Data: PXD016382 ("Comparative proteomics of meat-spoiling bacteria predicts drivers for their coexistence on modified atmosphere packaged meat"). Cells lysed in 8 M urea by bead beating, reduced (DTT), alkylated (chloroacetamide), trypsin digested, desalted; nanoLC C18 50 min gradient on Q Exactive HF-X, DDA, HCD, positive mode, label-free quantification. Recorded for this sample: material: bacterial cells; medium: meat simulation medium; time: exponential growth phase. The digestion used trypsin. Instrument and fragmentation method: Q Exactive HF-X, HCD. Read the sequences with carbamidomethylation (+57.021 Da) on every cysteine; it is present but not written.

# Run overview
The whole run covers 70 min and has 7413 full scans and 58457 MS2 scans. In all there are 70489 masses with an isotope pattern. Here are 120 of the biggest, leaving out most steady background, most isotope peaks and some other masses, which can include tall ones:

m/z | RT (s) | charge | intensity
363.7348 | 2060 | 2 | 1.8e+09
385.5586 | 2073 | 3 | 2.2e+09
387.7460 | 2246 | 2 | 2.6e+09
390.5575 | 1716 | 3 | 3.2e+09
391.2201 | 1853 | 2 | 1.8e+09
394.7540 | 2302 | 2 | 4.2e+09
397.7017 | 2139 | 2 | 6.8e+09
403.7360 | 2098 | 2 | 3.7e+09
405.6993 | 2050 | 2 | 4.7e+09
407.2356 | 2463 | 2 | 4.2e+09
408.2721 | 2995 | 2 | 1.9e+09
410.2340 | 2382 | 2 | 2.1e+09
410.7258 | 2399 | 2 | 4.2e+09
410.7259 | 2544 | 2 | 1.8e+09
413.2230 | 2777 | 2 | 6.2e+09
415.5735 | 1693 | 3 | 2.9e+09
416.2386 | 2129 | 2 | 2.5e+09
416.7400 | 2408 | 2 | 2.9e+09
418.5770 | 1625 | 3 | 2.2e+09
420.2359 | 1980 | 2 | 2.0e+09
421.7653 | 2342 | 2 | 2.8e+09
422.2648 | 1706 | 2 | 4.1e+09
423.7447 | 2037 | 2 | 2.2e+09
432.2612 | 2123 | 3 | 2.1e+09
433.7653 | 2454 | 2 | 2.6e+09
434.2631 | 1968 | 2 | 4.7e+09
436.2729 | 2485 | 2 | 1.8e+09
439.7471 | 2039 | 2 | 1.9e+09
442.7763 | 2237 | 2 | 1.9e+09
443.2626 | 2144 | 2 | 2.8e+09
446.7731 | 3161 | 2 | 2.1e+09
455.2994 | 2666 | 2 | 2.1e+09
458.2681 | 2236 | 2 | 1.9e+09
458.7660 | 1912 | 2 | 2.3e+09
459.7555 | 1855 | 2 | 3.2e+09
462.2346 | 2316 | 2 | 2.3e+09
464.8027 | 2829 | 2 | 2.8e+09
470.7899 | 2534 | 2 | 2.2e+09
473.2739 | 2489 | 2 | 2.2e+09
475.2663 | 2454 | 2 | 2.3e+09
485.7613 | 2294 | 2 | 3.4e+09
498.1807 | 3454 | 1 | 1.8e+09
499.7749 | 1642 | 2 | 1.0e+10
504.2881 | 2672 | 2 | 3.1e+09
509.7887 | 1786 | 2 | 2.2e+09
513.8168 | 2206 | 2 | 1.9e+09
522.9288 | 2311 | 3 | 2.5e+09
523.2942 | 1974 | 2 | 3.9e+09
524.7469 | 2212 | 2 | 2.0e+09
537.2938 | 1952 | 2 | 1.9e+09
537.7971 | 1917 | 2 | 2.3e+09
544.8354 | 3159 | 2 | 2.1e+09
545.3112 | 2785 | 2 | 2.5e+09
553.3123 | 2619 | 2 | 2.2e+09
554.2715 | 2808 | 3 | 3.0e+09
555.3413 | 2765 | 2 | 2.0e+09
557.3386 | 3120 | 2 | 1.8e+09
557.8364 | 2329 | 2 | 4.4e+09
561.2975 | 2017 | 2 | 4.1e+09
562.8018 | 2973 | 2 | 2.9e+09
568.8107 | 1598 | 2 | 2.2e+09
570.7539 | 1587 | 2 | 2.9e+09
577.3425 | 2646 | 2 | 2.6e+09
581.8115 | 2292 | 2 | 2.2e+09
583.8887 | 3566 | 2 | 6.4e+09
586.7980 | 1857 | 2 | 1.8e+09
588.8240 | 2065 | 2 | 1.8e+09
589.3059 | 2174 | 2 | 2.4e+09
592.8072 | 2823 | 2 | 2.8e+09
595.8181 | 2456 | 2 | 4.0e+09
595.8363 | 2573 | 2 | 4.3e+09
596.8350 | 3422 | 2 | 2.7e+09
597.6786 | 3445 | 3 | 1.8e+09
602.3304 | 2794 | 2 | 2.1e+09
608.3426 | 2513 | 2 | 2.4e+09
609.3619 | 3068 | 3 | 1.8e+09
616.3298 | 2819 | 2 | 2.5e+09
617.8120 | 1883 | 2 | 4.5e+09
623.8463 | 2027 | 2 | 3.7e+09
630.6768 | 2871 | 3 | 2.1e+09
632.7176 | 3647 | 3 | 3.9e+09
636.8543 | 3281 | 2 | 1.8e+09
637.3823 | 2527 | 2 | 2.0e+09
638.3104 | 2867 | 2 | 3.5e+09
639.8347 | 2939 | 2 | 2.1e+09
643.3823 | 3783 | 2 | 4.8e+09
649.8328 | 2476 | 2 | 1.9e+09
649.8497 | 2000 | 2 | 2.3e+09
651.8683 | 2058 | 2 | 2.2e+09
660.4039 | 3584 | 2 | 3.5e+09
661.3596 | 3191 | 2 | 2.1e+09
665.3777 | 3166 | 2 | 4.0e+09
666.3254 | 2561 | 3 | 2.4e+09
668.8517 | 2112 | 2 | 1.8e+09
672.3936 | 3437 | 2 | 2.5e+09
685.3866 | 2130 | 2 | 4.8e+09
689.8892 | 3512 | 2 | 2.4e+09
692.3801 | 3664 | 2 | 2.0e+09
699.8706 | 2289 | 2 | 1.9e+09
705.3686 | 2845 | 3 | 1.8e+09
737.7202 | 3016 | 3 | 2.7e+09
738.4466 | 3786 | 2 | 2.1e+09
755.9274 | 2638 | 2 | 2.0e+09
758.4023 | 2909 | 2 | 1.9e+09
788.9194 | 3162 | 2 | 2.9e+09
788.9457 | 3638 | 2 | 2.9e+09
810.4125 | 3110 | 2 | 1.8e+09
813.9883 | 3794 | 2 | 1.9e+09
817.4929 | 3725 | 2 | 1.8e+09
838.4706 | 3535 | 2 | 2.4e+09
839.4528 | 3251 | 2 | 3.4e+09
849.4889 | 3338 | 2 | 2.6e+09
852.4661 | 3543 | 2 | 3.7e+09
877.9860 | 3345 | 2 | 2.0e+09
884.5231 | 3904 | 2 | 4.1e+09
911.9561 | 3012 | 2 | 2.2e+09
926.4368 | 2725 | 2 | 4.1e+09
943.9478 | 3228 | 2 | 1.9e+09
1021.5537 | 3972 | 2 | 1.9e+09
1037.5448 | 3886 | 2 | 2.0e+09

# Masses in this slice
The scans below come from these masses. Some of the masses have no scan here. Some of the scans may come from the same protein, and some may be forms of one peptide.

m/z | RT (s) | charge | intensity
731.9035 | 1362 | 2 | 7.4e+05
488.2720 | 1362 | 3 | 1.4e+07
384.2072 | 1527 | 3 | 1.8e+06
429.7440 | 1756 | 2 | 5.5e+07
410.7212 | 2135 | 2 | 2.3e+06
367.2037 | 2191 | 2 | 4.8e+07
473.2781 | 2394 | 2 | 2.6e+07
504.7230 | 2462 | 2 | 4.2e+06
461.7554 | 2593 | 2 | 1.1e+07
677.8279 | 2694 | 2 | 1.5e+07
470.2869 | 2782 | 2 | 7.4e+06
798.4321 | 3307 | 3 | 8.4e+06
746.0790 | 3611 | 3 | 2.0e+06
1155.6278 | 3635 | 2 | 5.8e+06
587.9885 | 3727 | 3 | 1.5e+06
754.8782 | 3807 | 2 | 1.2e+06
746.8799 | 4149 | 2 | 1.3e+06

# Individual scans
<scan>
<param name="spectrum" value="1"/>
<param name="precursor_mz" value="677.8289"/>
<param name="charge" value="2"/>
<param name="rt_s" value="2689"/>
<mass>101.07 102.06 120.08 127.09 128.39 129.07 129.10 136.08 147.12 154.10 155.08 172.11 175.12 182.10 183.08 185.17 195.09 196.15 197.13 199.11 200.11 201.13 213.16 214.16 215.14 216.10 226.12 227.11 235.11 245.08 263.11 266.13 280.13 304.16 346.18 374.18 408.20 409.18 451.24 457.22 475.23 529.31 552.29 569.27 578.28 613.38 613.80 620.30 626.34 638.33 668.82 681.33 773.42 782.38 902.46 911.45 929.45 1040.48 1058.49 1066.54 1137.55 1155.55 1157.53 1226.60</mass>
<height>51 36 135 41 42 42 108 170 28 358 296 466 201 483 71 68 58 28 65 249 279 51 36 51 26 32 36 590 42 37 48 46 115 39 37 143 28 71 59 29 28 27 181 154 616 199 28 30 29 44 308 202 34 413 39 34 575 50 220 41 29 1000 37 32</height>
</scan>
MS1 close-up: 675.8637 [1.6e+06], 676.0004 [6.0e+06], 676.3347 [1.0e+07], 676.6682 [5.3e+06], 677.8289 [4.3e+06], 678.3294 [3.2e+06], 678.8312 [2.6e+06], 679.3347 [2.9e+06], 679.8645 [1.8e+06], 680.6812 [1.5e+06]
Suggested sequence: QAPEFTETFER (99%)
Protein: DNA-directed DNA polymerase (dnaX, A0A2X0R161)
Marked peaks: 101.07 is a1, 102.06 is imm. E, 120.08 is imm. F, 172.11 is a2, 175.12 is y1, 182.10 is b2-H2O, 183.08 is b2-NH3, 199.11 is internal PE-CO, 200.11 is b2, 227.11 is internal PE, 280.13 is b3-NH3, 304.16 is y2, 374.18 is internal PEF, 408.20 is b4-H2O, 409.18 is b4-NH3, 451.24 is y3, 475.23 is internal PEFT, 552.29 is y4, 569.27 is y9-H2O++, 578.28 is y9++, 613.80 is y10++, 668.82 is p-H2O++, 681.33 is y5, 782.38 is y6, 911.45 is y7-H2O, 929.45 is y7, 1040.48 is y8-H2O, 1058.49 is y8, 1137.55 is y9-H2O, 1155.55 is y9, 1226.60 is y10

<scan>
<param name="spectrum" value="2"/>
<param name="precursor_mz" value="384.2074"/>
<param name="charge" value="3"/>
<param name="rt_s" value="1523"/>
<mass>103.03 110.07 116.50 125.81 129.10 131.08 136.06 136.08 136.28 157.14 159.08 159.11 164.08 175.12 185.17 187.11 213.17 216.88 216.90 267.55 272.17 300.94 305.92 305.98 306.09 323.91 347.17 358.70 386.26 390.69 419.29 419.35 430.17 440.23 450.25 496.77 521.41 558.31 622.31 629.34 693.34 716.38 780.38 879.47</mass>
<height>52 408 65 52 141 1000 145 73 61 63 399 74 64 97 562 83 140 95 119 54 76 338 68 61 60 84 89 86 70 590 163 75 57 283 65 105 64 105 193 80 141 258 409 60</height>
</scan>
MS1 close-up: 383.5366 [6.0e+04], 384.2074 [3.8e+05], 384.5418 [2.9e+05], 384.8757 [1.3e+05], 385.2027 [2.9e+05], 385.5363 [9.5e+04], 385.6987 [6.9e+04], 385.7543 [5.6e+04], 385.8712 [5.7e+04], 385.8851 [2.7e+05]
Suggested sequence: SALVSAGDM(ox)KR (99%)
Protein: Large ribosomal subunit protein bL35 (rpmI, A0A1D2KL98)
Marked peaks: 131.08 is a2, 159.08 is b2, 159.11 is internal VS-CO, 175.12 is y1, 185.17 is internal LV-CO, 187.11 is internal VS, 213.17 is internal LV, 272.17 is b3, 347.17 is y6++, 358.70 is y7-CH4SO++, 386.26 is y3-CH4SO, 390.69 is y7++, 440.23 is y8++, 450.25 is y3, 496.77 is y9++, 622.31 is y5, 629.34 is y6-CH4SO, 693.34 is y6, 716.38 is y7-CH4SO, 780.38 is y7

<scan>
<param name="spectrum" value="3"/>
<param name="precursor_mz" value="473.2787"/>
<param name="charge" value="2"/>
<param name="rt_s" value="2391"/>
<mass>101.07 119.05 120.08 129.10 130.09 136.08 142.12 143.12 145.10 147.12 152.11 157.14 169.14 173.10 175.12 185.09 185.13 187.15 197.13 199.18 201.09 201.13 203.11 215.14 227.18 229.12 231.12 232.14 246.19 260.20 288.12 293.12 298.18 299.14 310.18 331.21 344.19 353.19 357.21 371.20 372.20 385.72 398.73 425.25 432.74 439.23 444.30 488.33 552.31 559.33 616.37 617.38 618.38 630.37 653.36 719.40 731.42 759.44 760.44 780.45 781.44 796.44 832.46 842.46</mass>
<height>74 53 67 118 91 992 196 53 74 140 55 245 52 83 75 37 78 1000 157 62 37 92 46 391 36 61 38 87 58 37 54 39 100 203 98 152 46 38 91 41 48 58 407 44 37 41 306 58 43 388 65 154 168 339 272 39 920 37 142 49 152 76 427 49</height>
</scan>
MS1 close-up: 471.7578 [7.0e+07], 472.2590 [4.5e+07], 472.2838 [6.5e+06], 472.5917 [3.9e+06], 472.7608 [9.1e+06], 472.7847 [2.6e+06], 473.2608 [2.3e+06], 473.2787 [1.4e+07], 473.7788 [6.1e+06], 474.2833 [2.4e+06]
Suggested sequence: ITTADIVGR (99%)
Protein: DNA-directed DNA polymerase (dnaX, A0A2X0R161)
Marked peaks: 145.10 is internal TA-CO, 173.10 is internal TA, 175.12 is y1, 185.09 is internal TT-H2O, 187.15 is a2, 197.13 is b2-H2O, 201.13 is internal DI-CO, 203.11 is internal TT, 215.14 is b2, 229.12 is internal DI, 232.14 is y2, 288.12 is internal TAD, 298.18 is b3-H2O, 331.21 is y3, 357.21 is y7-H2O++, 444.30 is y4, 559.33 is y5, 630.37 is y6, 731.42 is y7, 832.46 is y8

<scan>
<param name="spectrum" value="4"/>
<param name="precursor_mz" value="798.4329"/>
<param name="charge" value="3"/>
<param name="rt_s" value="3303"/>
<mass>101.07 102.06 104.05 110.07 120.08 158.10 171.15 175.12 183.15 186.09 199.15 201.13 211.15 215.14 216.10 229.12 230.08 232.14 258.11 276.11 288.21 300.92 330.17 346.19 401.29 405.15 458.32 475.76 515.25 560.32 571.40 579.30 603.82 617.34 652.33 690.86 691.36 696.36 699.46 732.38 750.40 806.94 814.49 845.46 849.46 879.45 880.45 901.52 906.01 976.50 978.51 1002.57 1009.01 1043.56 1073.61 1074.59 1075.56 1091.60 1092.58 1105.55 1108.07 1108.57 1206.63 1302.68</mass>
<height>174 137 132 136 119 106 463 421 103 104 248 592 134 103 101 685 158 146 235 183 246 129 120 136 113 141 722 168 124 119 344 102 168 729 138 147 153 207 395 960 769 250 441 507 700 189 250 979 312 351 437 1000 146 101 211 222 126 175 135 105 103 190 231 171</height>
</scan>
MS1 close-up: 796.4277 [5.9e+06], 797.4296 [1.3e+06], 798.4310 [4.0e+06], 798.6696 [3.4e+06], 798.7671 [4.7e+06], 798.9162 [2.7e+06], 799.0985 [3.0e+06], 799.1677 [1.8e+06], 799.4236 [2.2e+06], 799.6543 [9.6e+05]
Suggested sequence: VETNAIHNVLDNATSDQLGLIR (99%)
Protein: DNA-directed DNA polymerase (dnaX, A0A2X0R161)
Marked peaks: 101.07 is imm. Q, 102.06 is imm. E, 110.07 is imm. H, 158.10 is y1-NH3, 175.12 is y1, 186.09 is internal NA, 201.13 is a2, 216.10 is internal TN, 229.12 is b2, 230.08 is internal DN, 288.21 is y2, 330.17 is b3, 401.29 is y3, 458.32 is y4, 515.25 is b5, 571.40 is y5, 603.82 is b11++, 652.33 is b12-NH3++, 696.36 is b13++, 699.46 is y6, 814.49 is y7, 879.45 is b8, 901.52 is y8, 978.51 is b9, 1002.57 is y9, 1073.61 is y10, 1091.60 is b10, 1206.63 is b11, 1302.68 is y12

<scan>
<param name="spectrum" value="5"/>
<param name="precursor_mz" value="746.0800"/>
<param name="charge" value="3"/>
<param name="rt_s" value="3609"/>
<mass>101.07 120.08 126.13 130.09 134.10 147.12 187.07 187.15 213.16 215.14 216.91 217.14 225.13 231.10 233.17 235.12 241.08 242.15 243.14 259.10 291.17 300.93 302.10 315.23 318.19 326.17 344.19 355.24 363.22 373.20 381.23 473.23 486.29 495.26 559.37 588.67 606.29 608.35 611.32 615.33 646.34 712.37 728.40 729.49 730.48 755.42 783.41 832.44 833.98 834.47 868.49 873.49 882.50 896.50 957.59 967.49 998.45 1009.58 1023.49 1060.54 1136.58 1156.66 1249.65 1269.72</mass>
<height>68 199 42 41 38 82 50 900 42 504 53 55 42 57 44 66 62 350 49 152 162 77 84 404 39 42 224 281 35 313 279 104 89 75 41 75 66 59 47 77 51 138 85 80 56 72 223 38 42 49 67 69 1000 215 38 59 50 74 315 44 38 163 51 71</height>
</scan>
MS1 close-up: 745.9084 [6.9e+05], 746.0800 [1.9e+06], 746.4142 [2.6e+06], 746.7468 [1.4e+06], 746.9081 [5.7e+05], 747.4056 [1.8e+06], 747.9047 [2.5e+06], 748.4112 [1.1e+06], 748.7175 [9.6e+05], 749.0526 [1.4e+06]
Suggested sequence: TLEEPPSNVIFILATTEPHK (99%)
Protein: DNA-directed DNA polymerase (dnaX, A0A2X0R161)
Marked peaks: 120.08 is imm. F, 130.09 is y1-NH3, 147.12 is y1, 187.15 is a2, 213.16 is internal VI, 215.14 is b2, 225.13 is internal LE-H2O, 231.10 is internal TE, 235.12 is internal PH, 241.08 is internal EE-H2O, 243.14 is internal LE, 259.10 is internal EE, 326.17 is b3-H2O, 344.19 is b3, 363.22 is y3-H2O, 381.23 is y3, 473.23 is b4, 495.26 is internal PPSNV, 608.35 is internal PPSNVI, 611.32 is y5, 712.37 is y6, 783.41 is y7, 833.98 is y15++, 873.49 is y16-H2O++, 882.50 is y16++, 896.50 is y8, 967.49 is b9, 1009.58 is y9, 1156.66 is y10

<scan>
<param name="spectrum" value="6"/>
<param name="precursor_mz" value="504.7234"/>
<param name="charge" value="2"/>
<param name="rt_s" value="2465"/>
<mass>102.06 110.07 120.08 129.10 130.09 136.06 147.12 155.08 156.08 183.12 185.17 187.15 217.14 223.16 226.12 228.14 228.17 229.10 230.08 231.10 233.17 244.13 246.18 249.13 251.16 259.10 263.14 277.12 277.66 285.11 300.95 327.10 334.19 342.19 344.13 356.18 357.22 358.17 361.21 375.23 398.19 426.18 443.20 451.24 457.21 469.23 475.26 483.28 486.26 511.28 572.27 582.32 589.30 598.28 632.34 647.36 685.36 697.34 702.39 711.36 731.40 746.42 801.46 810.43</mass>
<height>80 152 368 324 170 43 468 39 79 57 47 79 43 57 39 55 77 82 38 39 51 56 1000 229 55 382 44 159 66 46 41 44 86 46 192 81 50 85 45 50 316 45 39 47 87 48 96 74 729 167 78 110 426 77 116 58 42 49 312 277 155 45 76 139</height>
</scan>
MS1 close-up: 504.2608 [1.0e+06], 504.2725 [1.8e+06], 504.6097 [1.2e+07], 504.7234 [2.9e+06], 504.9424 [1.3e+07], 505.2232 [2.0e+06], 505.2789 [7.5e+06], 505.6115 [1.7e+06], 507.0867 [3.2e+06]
Suggested sequence: unknown

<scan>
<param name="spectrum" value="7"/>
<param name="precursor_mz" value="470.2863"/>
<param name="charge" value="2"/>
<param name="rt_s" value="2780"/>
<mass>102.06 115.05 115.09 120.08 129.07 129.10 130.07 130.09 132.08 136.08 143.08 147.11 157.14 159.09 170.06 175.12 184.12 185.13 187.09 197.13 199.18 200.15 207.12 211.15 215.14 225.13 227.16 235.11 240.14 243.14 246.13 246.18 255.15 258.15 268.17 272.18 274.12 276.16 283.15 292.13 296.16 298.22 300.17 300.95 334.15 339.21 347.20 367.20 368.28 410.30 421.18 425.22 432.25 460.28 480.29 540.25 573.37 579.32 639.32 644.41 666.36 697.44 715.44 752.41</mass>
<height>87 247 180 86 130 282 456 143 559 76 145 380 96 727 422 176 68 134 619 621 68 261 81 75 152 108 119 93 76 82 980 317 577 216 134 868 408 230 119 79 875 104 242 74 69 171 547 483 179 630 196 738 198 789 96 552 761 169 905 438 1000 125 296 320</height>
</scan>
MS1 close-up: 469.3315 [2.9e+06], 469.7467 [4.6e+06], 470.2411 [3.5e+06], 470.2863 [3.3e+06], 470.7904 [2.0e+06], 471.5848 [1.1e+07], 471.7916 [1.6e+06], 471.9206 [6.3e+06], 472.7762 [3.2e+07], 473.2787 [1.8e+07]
Suggested sequence: (pyro)-EIAALLAEK (75%); alternatively another sequence or form (25%)
Protein: Large-conductance mechanosensitive channel (mscL, A0A1D2LUI0), if the peptide is right
Marked peaks: 102.06 is imm. E, 129.10 is y1-H2O, 130.09 is y1-NH3, 147.11 is y1, 197.13 is a2, 207.12 is b2-H2O, 225.13 is b2, 258.15 is y2-H2O, 268.17 is a3, 276.16 is y2, 296.16 is b3, 298.22 is internal ALL, 339.21 is a4, 347.20 is y3, 367.20 is b4, 460.28 is y4, 480.29 is b5, 573.37 is y5, 644.41 is y6, 697.44 is y7-H2O, 715.44 is y7

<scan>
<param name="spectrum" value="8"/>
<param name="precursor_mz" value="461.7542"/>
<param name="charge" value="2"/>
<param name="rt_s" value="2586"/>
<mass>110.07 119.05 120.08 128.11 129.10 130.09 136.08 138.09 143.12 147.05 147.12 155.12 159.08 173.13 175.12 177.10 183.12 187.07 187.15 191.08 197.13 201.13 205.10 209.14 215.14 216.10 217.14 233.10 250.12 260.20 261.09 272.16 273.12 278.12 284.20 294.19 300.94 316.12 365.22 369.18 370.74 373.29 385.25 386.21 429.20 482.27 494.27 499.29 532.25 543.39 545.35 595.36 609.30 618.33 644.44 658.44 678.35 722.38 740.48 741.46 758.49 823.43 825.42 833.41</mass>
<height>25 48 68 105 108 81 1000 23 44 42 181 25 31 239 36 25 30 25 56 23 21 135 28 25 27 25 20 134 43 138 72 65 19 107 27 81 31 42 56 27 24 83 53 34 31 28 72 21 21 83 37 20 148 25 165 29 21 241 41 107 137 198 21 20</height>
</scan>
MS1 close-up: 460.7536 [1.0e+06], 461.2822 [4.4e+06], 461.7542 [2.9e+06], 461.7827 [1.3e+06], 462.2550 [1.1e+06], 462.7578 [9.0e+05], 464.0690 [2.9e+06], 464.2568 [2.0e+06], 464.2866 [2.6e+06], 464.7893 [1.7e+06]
Suggested sequence: VTIDEAFK (99%)
Protein: DNA-directed DNA polymerase (dnaX, A0A2X0R161)
Marked peaks: 120.08 is imm. F, 129.10 is y1-H2O, 130.09 is y1-NH3, 147.12 is y1, 173.13 is a2, 183.12 is b2-H2O, 201.13 is b2, 294.19 is y2, 316.12 is internal DEA, 365.22 is y3, 429.20 is internal IDEA, 494.27 is y4, 609.30 is y5, 722.38 is y6, 823.43 is y7

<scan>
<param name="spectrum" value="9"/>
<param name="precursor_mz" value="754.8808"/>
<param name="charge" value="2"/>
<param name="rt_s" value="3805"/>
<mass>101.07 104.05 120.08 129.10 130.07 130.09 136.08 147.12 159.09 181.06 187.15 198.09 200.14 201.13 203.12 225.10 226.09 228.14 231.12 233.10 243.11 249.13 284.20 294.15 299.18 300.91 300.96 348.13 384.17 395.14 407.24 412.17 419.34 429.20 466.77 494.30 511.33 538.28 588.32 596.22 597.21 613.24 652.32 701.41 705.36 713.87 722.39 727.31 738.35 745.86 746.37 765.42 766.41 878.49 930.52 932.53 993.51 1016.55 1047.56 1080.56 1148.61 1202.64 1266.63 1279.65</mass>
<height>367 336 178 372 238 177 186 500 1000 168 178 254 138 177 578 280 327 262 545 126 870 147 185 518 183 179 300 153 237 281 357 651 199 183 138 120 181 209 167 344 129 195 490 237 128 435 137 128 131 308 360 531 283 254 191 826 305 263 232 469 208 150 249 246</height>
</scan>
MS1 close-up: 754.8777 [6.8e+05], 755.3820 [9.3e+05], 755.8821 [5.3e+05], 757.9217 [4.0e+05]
Suggested sequence: QNWSDILNMLM(ox)K (99%)
Protein: DNA-directed DNA polymerase (dnaX, A0A2X0R161)
Marked peaks: 101.07 is a1, 104.05 is imm. M, 129.10 is y1-H2O, 130.09 is y1-NH3, 147.12 is y1, 159.09 is imm. W, 200.14 is internal LN-CO, 225.10 is b2-H2O, 226.09 is b2-NH3, 228.14 is internal LN, 243.11 is b2, 294.15 is y2, 407.24 is y3, 412.17 is b3-NH3, 429.20 is b3, 538.28 is y4, 588.32 is y5-CH4SO, 613.24 is b5-H2O, 652.32 is y5, 701.41 is y6-CH4SO, 727.31 is b6-NH3, 745.86 is p-H2O++, 765.42 is y6, 878.49 is y7, 993.51 is y8, 1080.56 is y9, 1202.64 is y10-CH4SO, 1266.63 is y10

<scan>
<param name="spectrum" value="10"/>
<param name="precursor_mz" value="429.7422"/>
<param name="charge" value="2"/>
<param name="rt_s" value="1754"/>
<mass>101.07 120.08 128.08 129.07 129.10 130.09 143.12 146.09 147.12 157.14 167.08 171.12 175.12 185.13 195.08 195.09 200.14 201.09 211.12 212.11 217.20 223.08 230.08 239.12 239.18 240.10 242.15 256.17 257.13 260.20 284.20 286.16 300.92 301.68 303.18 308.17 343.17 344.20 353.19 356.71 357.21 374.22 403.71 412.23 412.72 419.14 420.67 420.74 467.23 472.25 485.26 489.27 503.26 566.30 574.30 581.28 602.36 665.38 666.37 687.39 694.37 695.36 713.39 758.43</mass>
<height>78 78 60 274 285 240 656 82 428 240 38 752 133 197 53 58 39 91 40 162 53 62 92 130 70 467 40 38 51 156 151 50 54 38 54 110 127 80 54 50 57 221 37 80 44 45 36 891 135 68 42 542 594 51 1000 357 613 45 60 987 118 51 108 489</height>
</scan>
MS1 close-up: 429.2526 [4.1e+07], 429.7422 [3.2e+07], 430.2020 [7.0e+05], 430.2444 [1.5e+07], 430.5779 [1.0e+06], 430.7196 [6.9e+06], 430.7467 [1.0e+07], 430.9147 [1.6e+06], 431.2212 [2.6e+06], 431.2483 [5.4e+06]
Suggested sequence: QQLDNIK (90%)
Protein: Large ribosomal subunit protein bL35 (rpmI, A0A1D2KL98)
Marked peaks: 101.07 is a1, 129.10 is y1-H2O, 130.09 is y1-NH3, 147.12 is y1, 239.12 is b2-H2O, 240.10 is b2-NH3, 257.13 is b2, 260.20 is y2, 301.68 is y5++, 343.17 is internal LDN, 353.19 is b3-NH3, 356.71 is y6-H2O++, 420.74 is p-H2O++, 467.23 is b4-H2O, 472.25 is y4-NH3, 489.27 is y4, 581.28 is b5-H2O, 602.36 is y5, 694.37 is b6-H2O, 713.39 is y6-NH3
Further peaks fit a co-eluting peptide: VALAEAQR (2+), giving 171.12 is b2, 175.12 is y1, 284.20 is b3, 303.18 is y2, 374.22 is y3, 503.26 is y4, 574.30 is y5, 687.39 is y6, 758.43 is y7

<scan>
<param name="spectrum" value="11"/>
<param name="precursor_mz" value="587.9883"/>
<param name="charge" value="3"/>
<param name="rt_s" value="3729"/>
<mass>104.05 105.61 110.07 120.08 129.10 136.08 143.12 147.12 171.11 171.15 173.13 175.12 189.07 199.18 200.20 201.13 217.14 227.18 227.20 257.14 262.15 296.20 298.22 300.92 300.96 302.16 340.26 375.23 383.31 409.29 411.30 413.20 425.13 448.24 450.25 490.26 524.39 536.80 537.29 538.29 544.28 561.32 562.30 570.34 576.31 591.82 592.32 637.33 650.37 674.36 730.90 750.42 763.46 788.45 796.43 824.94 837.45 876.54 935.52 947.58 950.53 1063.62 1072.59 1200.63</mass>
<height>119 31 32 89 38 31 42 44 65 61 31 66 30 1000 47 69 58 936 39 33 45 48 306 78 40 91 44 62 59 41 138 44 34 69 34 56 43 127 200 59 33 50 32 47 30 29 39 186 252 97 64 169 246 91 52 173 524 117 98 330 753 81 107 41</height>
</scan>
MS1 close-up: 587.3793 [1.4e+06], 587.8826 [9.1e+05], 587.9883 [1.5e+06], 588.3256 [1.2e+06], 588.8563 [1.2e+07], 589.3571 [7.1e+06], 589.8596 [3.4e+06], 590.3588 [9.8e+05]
Suggested sequence: IGMIFQHFNLLWSR (99%)
Protein: Methionine ABC transporter (ATP-binding protein) (metN, A0A2X0RZC7)
Marked peaks: 104.05 is imm. M, 110.07 is imm. H, 120.08 is imm. F, 143.12 is a2, 171.11 is b2, 175.12 is y1, 262.15 is y2, 302.16 is b3, 413.20 is internal FQH, 448.24 is y3, 536.80 is y8++, 561.32 is y4, 562.30 is b5, 591.82 is y9-H2O++, 592.32 is b10-H2O++, 674.36 is y10++, 730.90 is y11++, 788.45 is y6, 796.43 is y12++, 824.94 is y13++, 935.52 is y7, 1072.59 is y8, 1200.63 is y9
Further peaks fit a co-eluting peptide: LLLSIFDVEK (2+), giving 147.12 is y1, 227.18 is b2, 340.26 is b3, 375.23 is y3, 490.26 is y4, 637.33 is y5, 750.42 is y6, 837.45 is y7, 950.53 is y8, 1063.62 is y9

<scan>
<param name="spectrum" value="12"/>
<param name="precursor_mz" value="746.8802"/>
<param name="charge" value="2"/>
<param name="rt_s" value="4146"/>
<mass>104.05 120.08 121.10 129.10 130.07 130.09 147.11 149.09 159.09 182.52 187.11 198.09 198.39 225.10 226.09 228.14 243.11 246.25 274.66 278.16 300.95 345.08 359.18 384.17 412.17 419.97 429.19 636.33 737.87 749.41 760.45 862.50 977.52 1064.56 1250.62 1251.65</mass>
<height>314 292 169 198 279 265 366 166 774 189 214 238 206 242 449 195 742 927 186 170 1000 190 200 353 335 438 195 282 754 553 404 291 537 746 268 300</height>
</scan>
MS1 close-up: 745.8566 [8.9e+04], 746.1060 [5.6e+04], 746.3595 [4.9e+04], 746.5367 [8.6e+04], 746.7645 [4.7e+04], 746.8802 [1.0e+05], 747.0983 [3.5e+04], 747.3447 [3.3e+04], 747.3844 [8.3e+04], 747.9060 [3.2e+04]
Compared with scan 9, the neutral mass is about 16.00 Da lighter. Recurring here: that scan's b2, b3 and y1. Moved by the same mass: scan 9's y2 to 278.16, y5 to 636.33, y6 to 749.41, y7 to 862.50, y8 to 977.52.
Suggested sequence: QNWSDILNMLMK (99%)
Protein: DNA-directed DNA polymerase (dnaX, A0A2X0R161)
Marked peaks: 104.05 is imm. M, 129.10 is y1-H2O, 130.09 is y1-NH3, 147.11 is y1, 159.09 is imm. W, 225.10 is b2-H2O, 226.09 is b2-NH3, 228.14 is internal LN, 243.11 is b2, 278.16 is y2, 359.18 is internal LNM, 412.17 is b3-NH3, 429.19 is b3, 636.33 is y5, 737.87 is p-H2O++, 749.41 is y6, 862.50 is y7, 977.52 is y8, 1064.56 is y9

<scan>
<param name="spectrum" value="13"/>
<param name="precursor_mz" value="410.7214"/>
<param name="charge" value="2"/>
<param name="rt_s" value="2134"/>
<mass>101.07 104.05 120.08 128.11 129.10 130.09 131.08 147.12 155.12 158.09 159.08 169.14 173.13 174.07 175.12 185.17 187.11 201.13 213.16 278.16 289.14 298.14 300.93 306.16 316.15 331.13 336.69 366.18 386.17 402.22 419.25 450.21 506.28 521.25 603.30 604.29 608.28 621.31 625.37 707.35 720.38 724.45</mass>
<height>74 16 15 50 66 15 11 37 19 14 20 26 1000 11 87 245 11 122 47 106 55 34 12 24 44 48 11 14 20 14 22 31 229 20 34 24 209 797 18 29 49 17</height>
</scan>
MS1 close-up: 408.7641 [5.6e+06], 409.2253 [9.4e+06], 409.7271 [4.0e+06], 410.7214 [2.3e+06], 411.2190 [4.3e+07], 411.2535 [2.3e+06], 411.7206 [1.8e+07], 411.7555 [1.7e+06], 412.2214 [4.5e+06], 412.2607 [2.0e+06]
Suggested sequence: LVSAGDMK (99%)
Protein: Large ribosomal subunit protein bL35 (rpmI, A0A1D2KL98)
Marked peaks: 104.05 is imm. M, 129.10 is y1-H2O, 130.09 is y1-NH3, 147.12 is y1, 185.17 is a2, 213.16 is b2, 278.16 is y2, 331.13 is internal SAGD, 450.21 is y4, 521.25 is y5, 608.28 is y6, 707.35 is y7

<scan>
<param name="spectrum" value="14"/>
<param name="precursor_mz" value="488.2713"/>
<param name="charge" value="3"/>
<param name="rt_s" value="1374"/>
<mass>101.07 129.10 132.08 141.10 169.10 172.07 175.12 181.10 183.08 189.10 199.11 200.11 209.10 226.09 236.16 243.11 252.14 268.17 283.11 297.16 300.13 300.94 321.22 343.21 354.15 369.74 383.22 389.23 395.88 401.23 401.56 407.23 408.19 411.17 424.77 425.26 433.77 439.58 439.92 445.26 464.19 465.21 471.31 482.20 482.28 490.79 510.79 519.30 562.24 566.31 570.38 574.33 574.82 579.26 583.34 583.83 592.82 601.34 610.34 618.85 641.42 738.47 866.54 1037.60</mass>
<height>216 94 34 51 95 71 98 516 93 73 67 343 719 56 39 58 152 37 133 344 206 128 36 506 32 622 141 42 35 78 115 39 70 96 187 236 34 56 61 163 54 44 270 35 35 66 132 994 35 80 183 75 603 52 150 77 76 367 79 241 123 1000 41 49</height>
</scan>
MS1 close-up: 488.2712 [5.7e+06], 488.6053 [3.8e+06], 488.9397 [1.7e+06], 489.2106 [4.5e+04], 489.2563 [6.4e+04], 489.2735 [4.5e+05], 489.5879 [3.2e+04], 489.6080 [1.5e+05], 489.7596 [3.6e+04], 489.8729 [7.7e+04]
Suggested sequence: EPAQGNQPAVKPAR (99%)
Protein: DNA-directed DNA polymerase (dnaX, A0A2X0R161)
Marked peaks: 101.07 is imm. Q, 141.10 is internal PA-CO, 169.10 is internal PA, 172.07 is internal GN, 175.12 is y1, 199.11 is a2, 200.11 is internal AQ, 209.10 is b2-H2O, 236.16 is y4++, 243.11 is internal NQ, 268.17 is internal PAV, 297.16 is internal PAQ, 300.13 is internal QGN, 321.22 is y6++, 343.21 is y3, 369.74 is y7++, 389.23 is y11+++, 408.19 is b4-H2O, 425.26 is y8-NH3++, 433.77 is y8++, 445.26 is y13+++, 465.21 is b5-H2O, 471.31 is y4, 482.28 is y9-NH3++, 490.79 is y9++, 510.79 is y10-NH3++, 519.30 is y10++, 570.38 is y5, 574.82 is y11-NH3++, 579.26 is b6-H2O, 583.34 is y11++, 610.34 is y12-NH3++, 618.85 is y12++, 641.42 is y6, 738.47 is y7, 866.54 is y8, 1037.60 is y10

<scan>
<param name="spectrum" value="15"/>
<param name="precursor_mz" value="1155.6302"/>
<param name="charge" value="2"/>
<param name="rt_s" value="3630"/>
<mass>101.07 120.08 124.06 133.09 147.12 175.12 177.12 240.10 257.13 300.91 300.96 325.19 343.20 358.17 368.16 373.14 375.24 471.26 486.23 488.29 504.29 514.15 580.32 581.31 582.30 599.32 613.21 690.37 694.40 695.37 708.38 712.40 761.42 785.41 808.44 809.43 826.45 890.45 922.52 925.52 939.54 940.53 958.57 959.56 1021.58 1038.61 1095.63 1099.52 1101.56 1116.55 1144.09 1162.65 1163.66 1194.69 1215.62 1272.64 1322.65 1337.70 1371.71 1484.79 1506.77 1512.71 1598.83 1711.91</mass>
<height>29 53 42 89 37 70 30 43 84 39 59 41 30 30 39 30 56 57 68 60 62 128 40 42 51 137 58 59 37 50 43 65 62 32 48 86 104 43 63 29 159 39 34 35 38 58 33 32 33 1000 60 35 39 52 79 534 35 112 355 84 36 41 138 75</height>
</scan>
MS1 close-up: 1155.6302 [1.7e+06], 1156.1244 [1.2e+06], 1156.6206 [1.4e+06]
Suggested sequence: LTQQQLNIVGVPEEAWESIR (99%)
Protein: DNA-directed DNA polymerase (dnaX, A0A2X0R161)
Marked peaks: 101.07 is imm. Q, 175.12 is y1, 257.13 is internal QQ, 325.19 is b3-H2O, 343.20 is b3, 358.17 is internal TQQ, 375.24 is y3, 471.26 is b4, 504.29 is y4, 581.31 is b5-H2O, 582.30 is b5-NH3, 599.32 is b5, 690.37 is y5, 694.40 is b6-H2O, 712.40 is b6, 808.44 is b7-H2O, 809.43 is b7-NH3, 826.45 is b7, 890.45 is y7, 922.52 is b8-NH3, 939.54 is b8, 1021.58 is b9-NH3, 1038.61 is b9, 1095.63 is b10, 1099.52 is y9-NH3, 1116.55 is y9, 1215.62 is y10, 1272.64 is y11, 1371.71 is y12, 1484.79 is y13, 1598.83 is y14, 1711.91 is y15

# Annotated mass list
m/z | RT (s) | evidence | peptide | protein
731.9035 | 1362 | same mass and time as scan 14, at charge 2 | EPAQGNQPAVKPAR | dnaX
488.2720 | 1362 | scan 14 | EPAQGNQPAVKPAR | dnaX
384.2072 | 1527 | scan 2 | SALVSAGDM(ox)KR | rpmI
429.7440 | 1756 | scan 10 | QQLDNIK | rpmI
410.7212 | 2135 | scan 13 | LVSAGDMK | rpmI
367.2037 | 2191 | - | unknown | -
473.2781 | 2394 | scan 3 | ITTADIVGR | dnaX
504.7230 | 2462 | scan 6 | unknown | -
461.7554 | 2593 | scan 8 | VTIDEAFK | dnaX
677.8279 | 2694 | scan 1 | QAPEFTETFER | dnaX
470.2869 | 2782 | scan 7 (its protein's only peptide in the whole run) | (pyro)-EIAALLAEK (uncertain) | mscL, if the peptide is right (rests on one peptide)
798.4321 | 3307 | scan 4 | VETNAIHNVLDNATSDQLGLIR | dnaX
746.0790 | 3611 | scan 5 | TLEEPPSNVIFILATTEPHK | dnaX
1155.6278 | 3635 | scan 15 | LTQQQLNIVGVPEEAWESIR | dnaX
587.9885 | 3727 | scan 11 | IGMIFQHFNLLWSR | metN
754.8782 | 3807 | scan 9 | QNWSDILNMLM(ox)K | dnaX
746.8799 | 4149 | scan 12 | QNWSDILNMLMK | dnaX

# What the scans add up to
- Scans 1, 3, 4, 5, 8, 9, 12, 14 and 15: 8 peptides of DNA-directed DNA polymerase (dnaX, A0A2X0R161). These scans cover residues 144-163, 180-188, 299-317, 409-422, 437-470 and 519-538 of its 595 residues.
- Scans 2, 10 and 13: 3 peptides of Large ribosomal subunit protein bL35 (rpmI, A0A1D2KL98). These scans cover residues 47-57 and 60-66 of its 66 residues.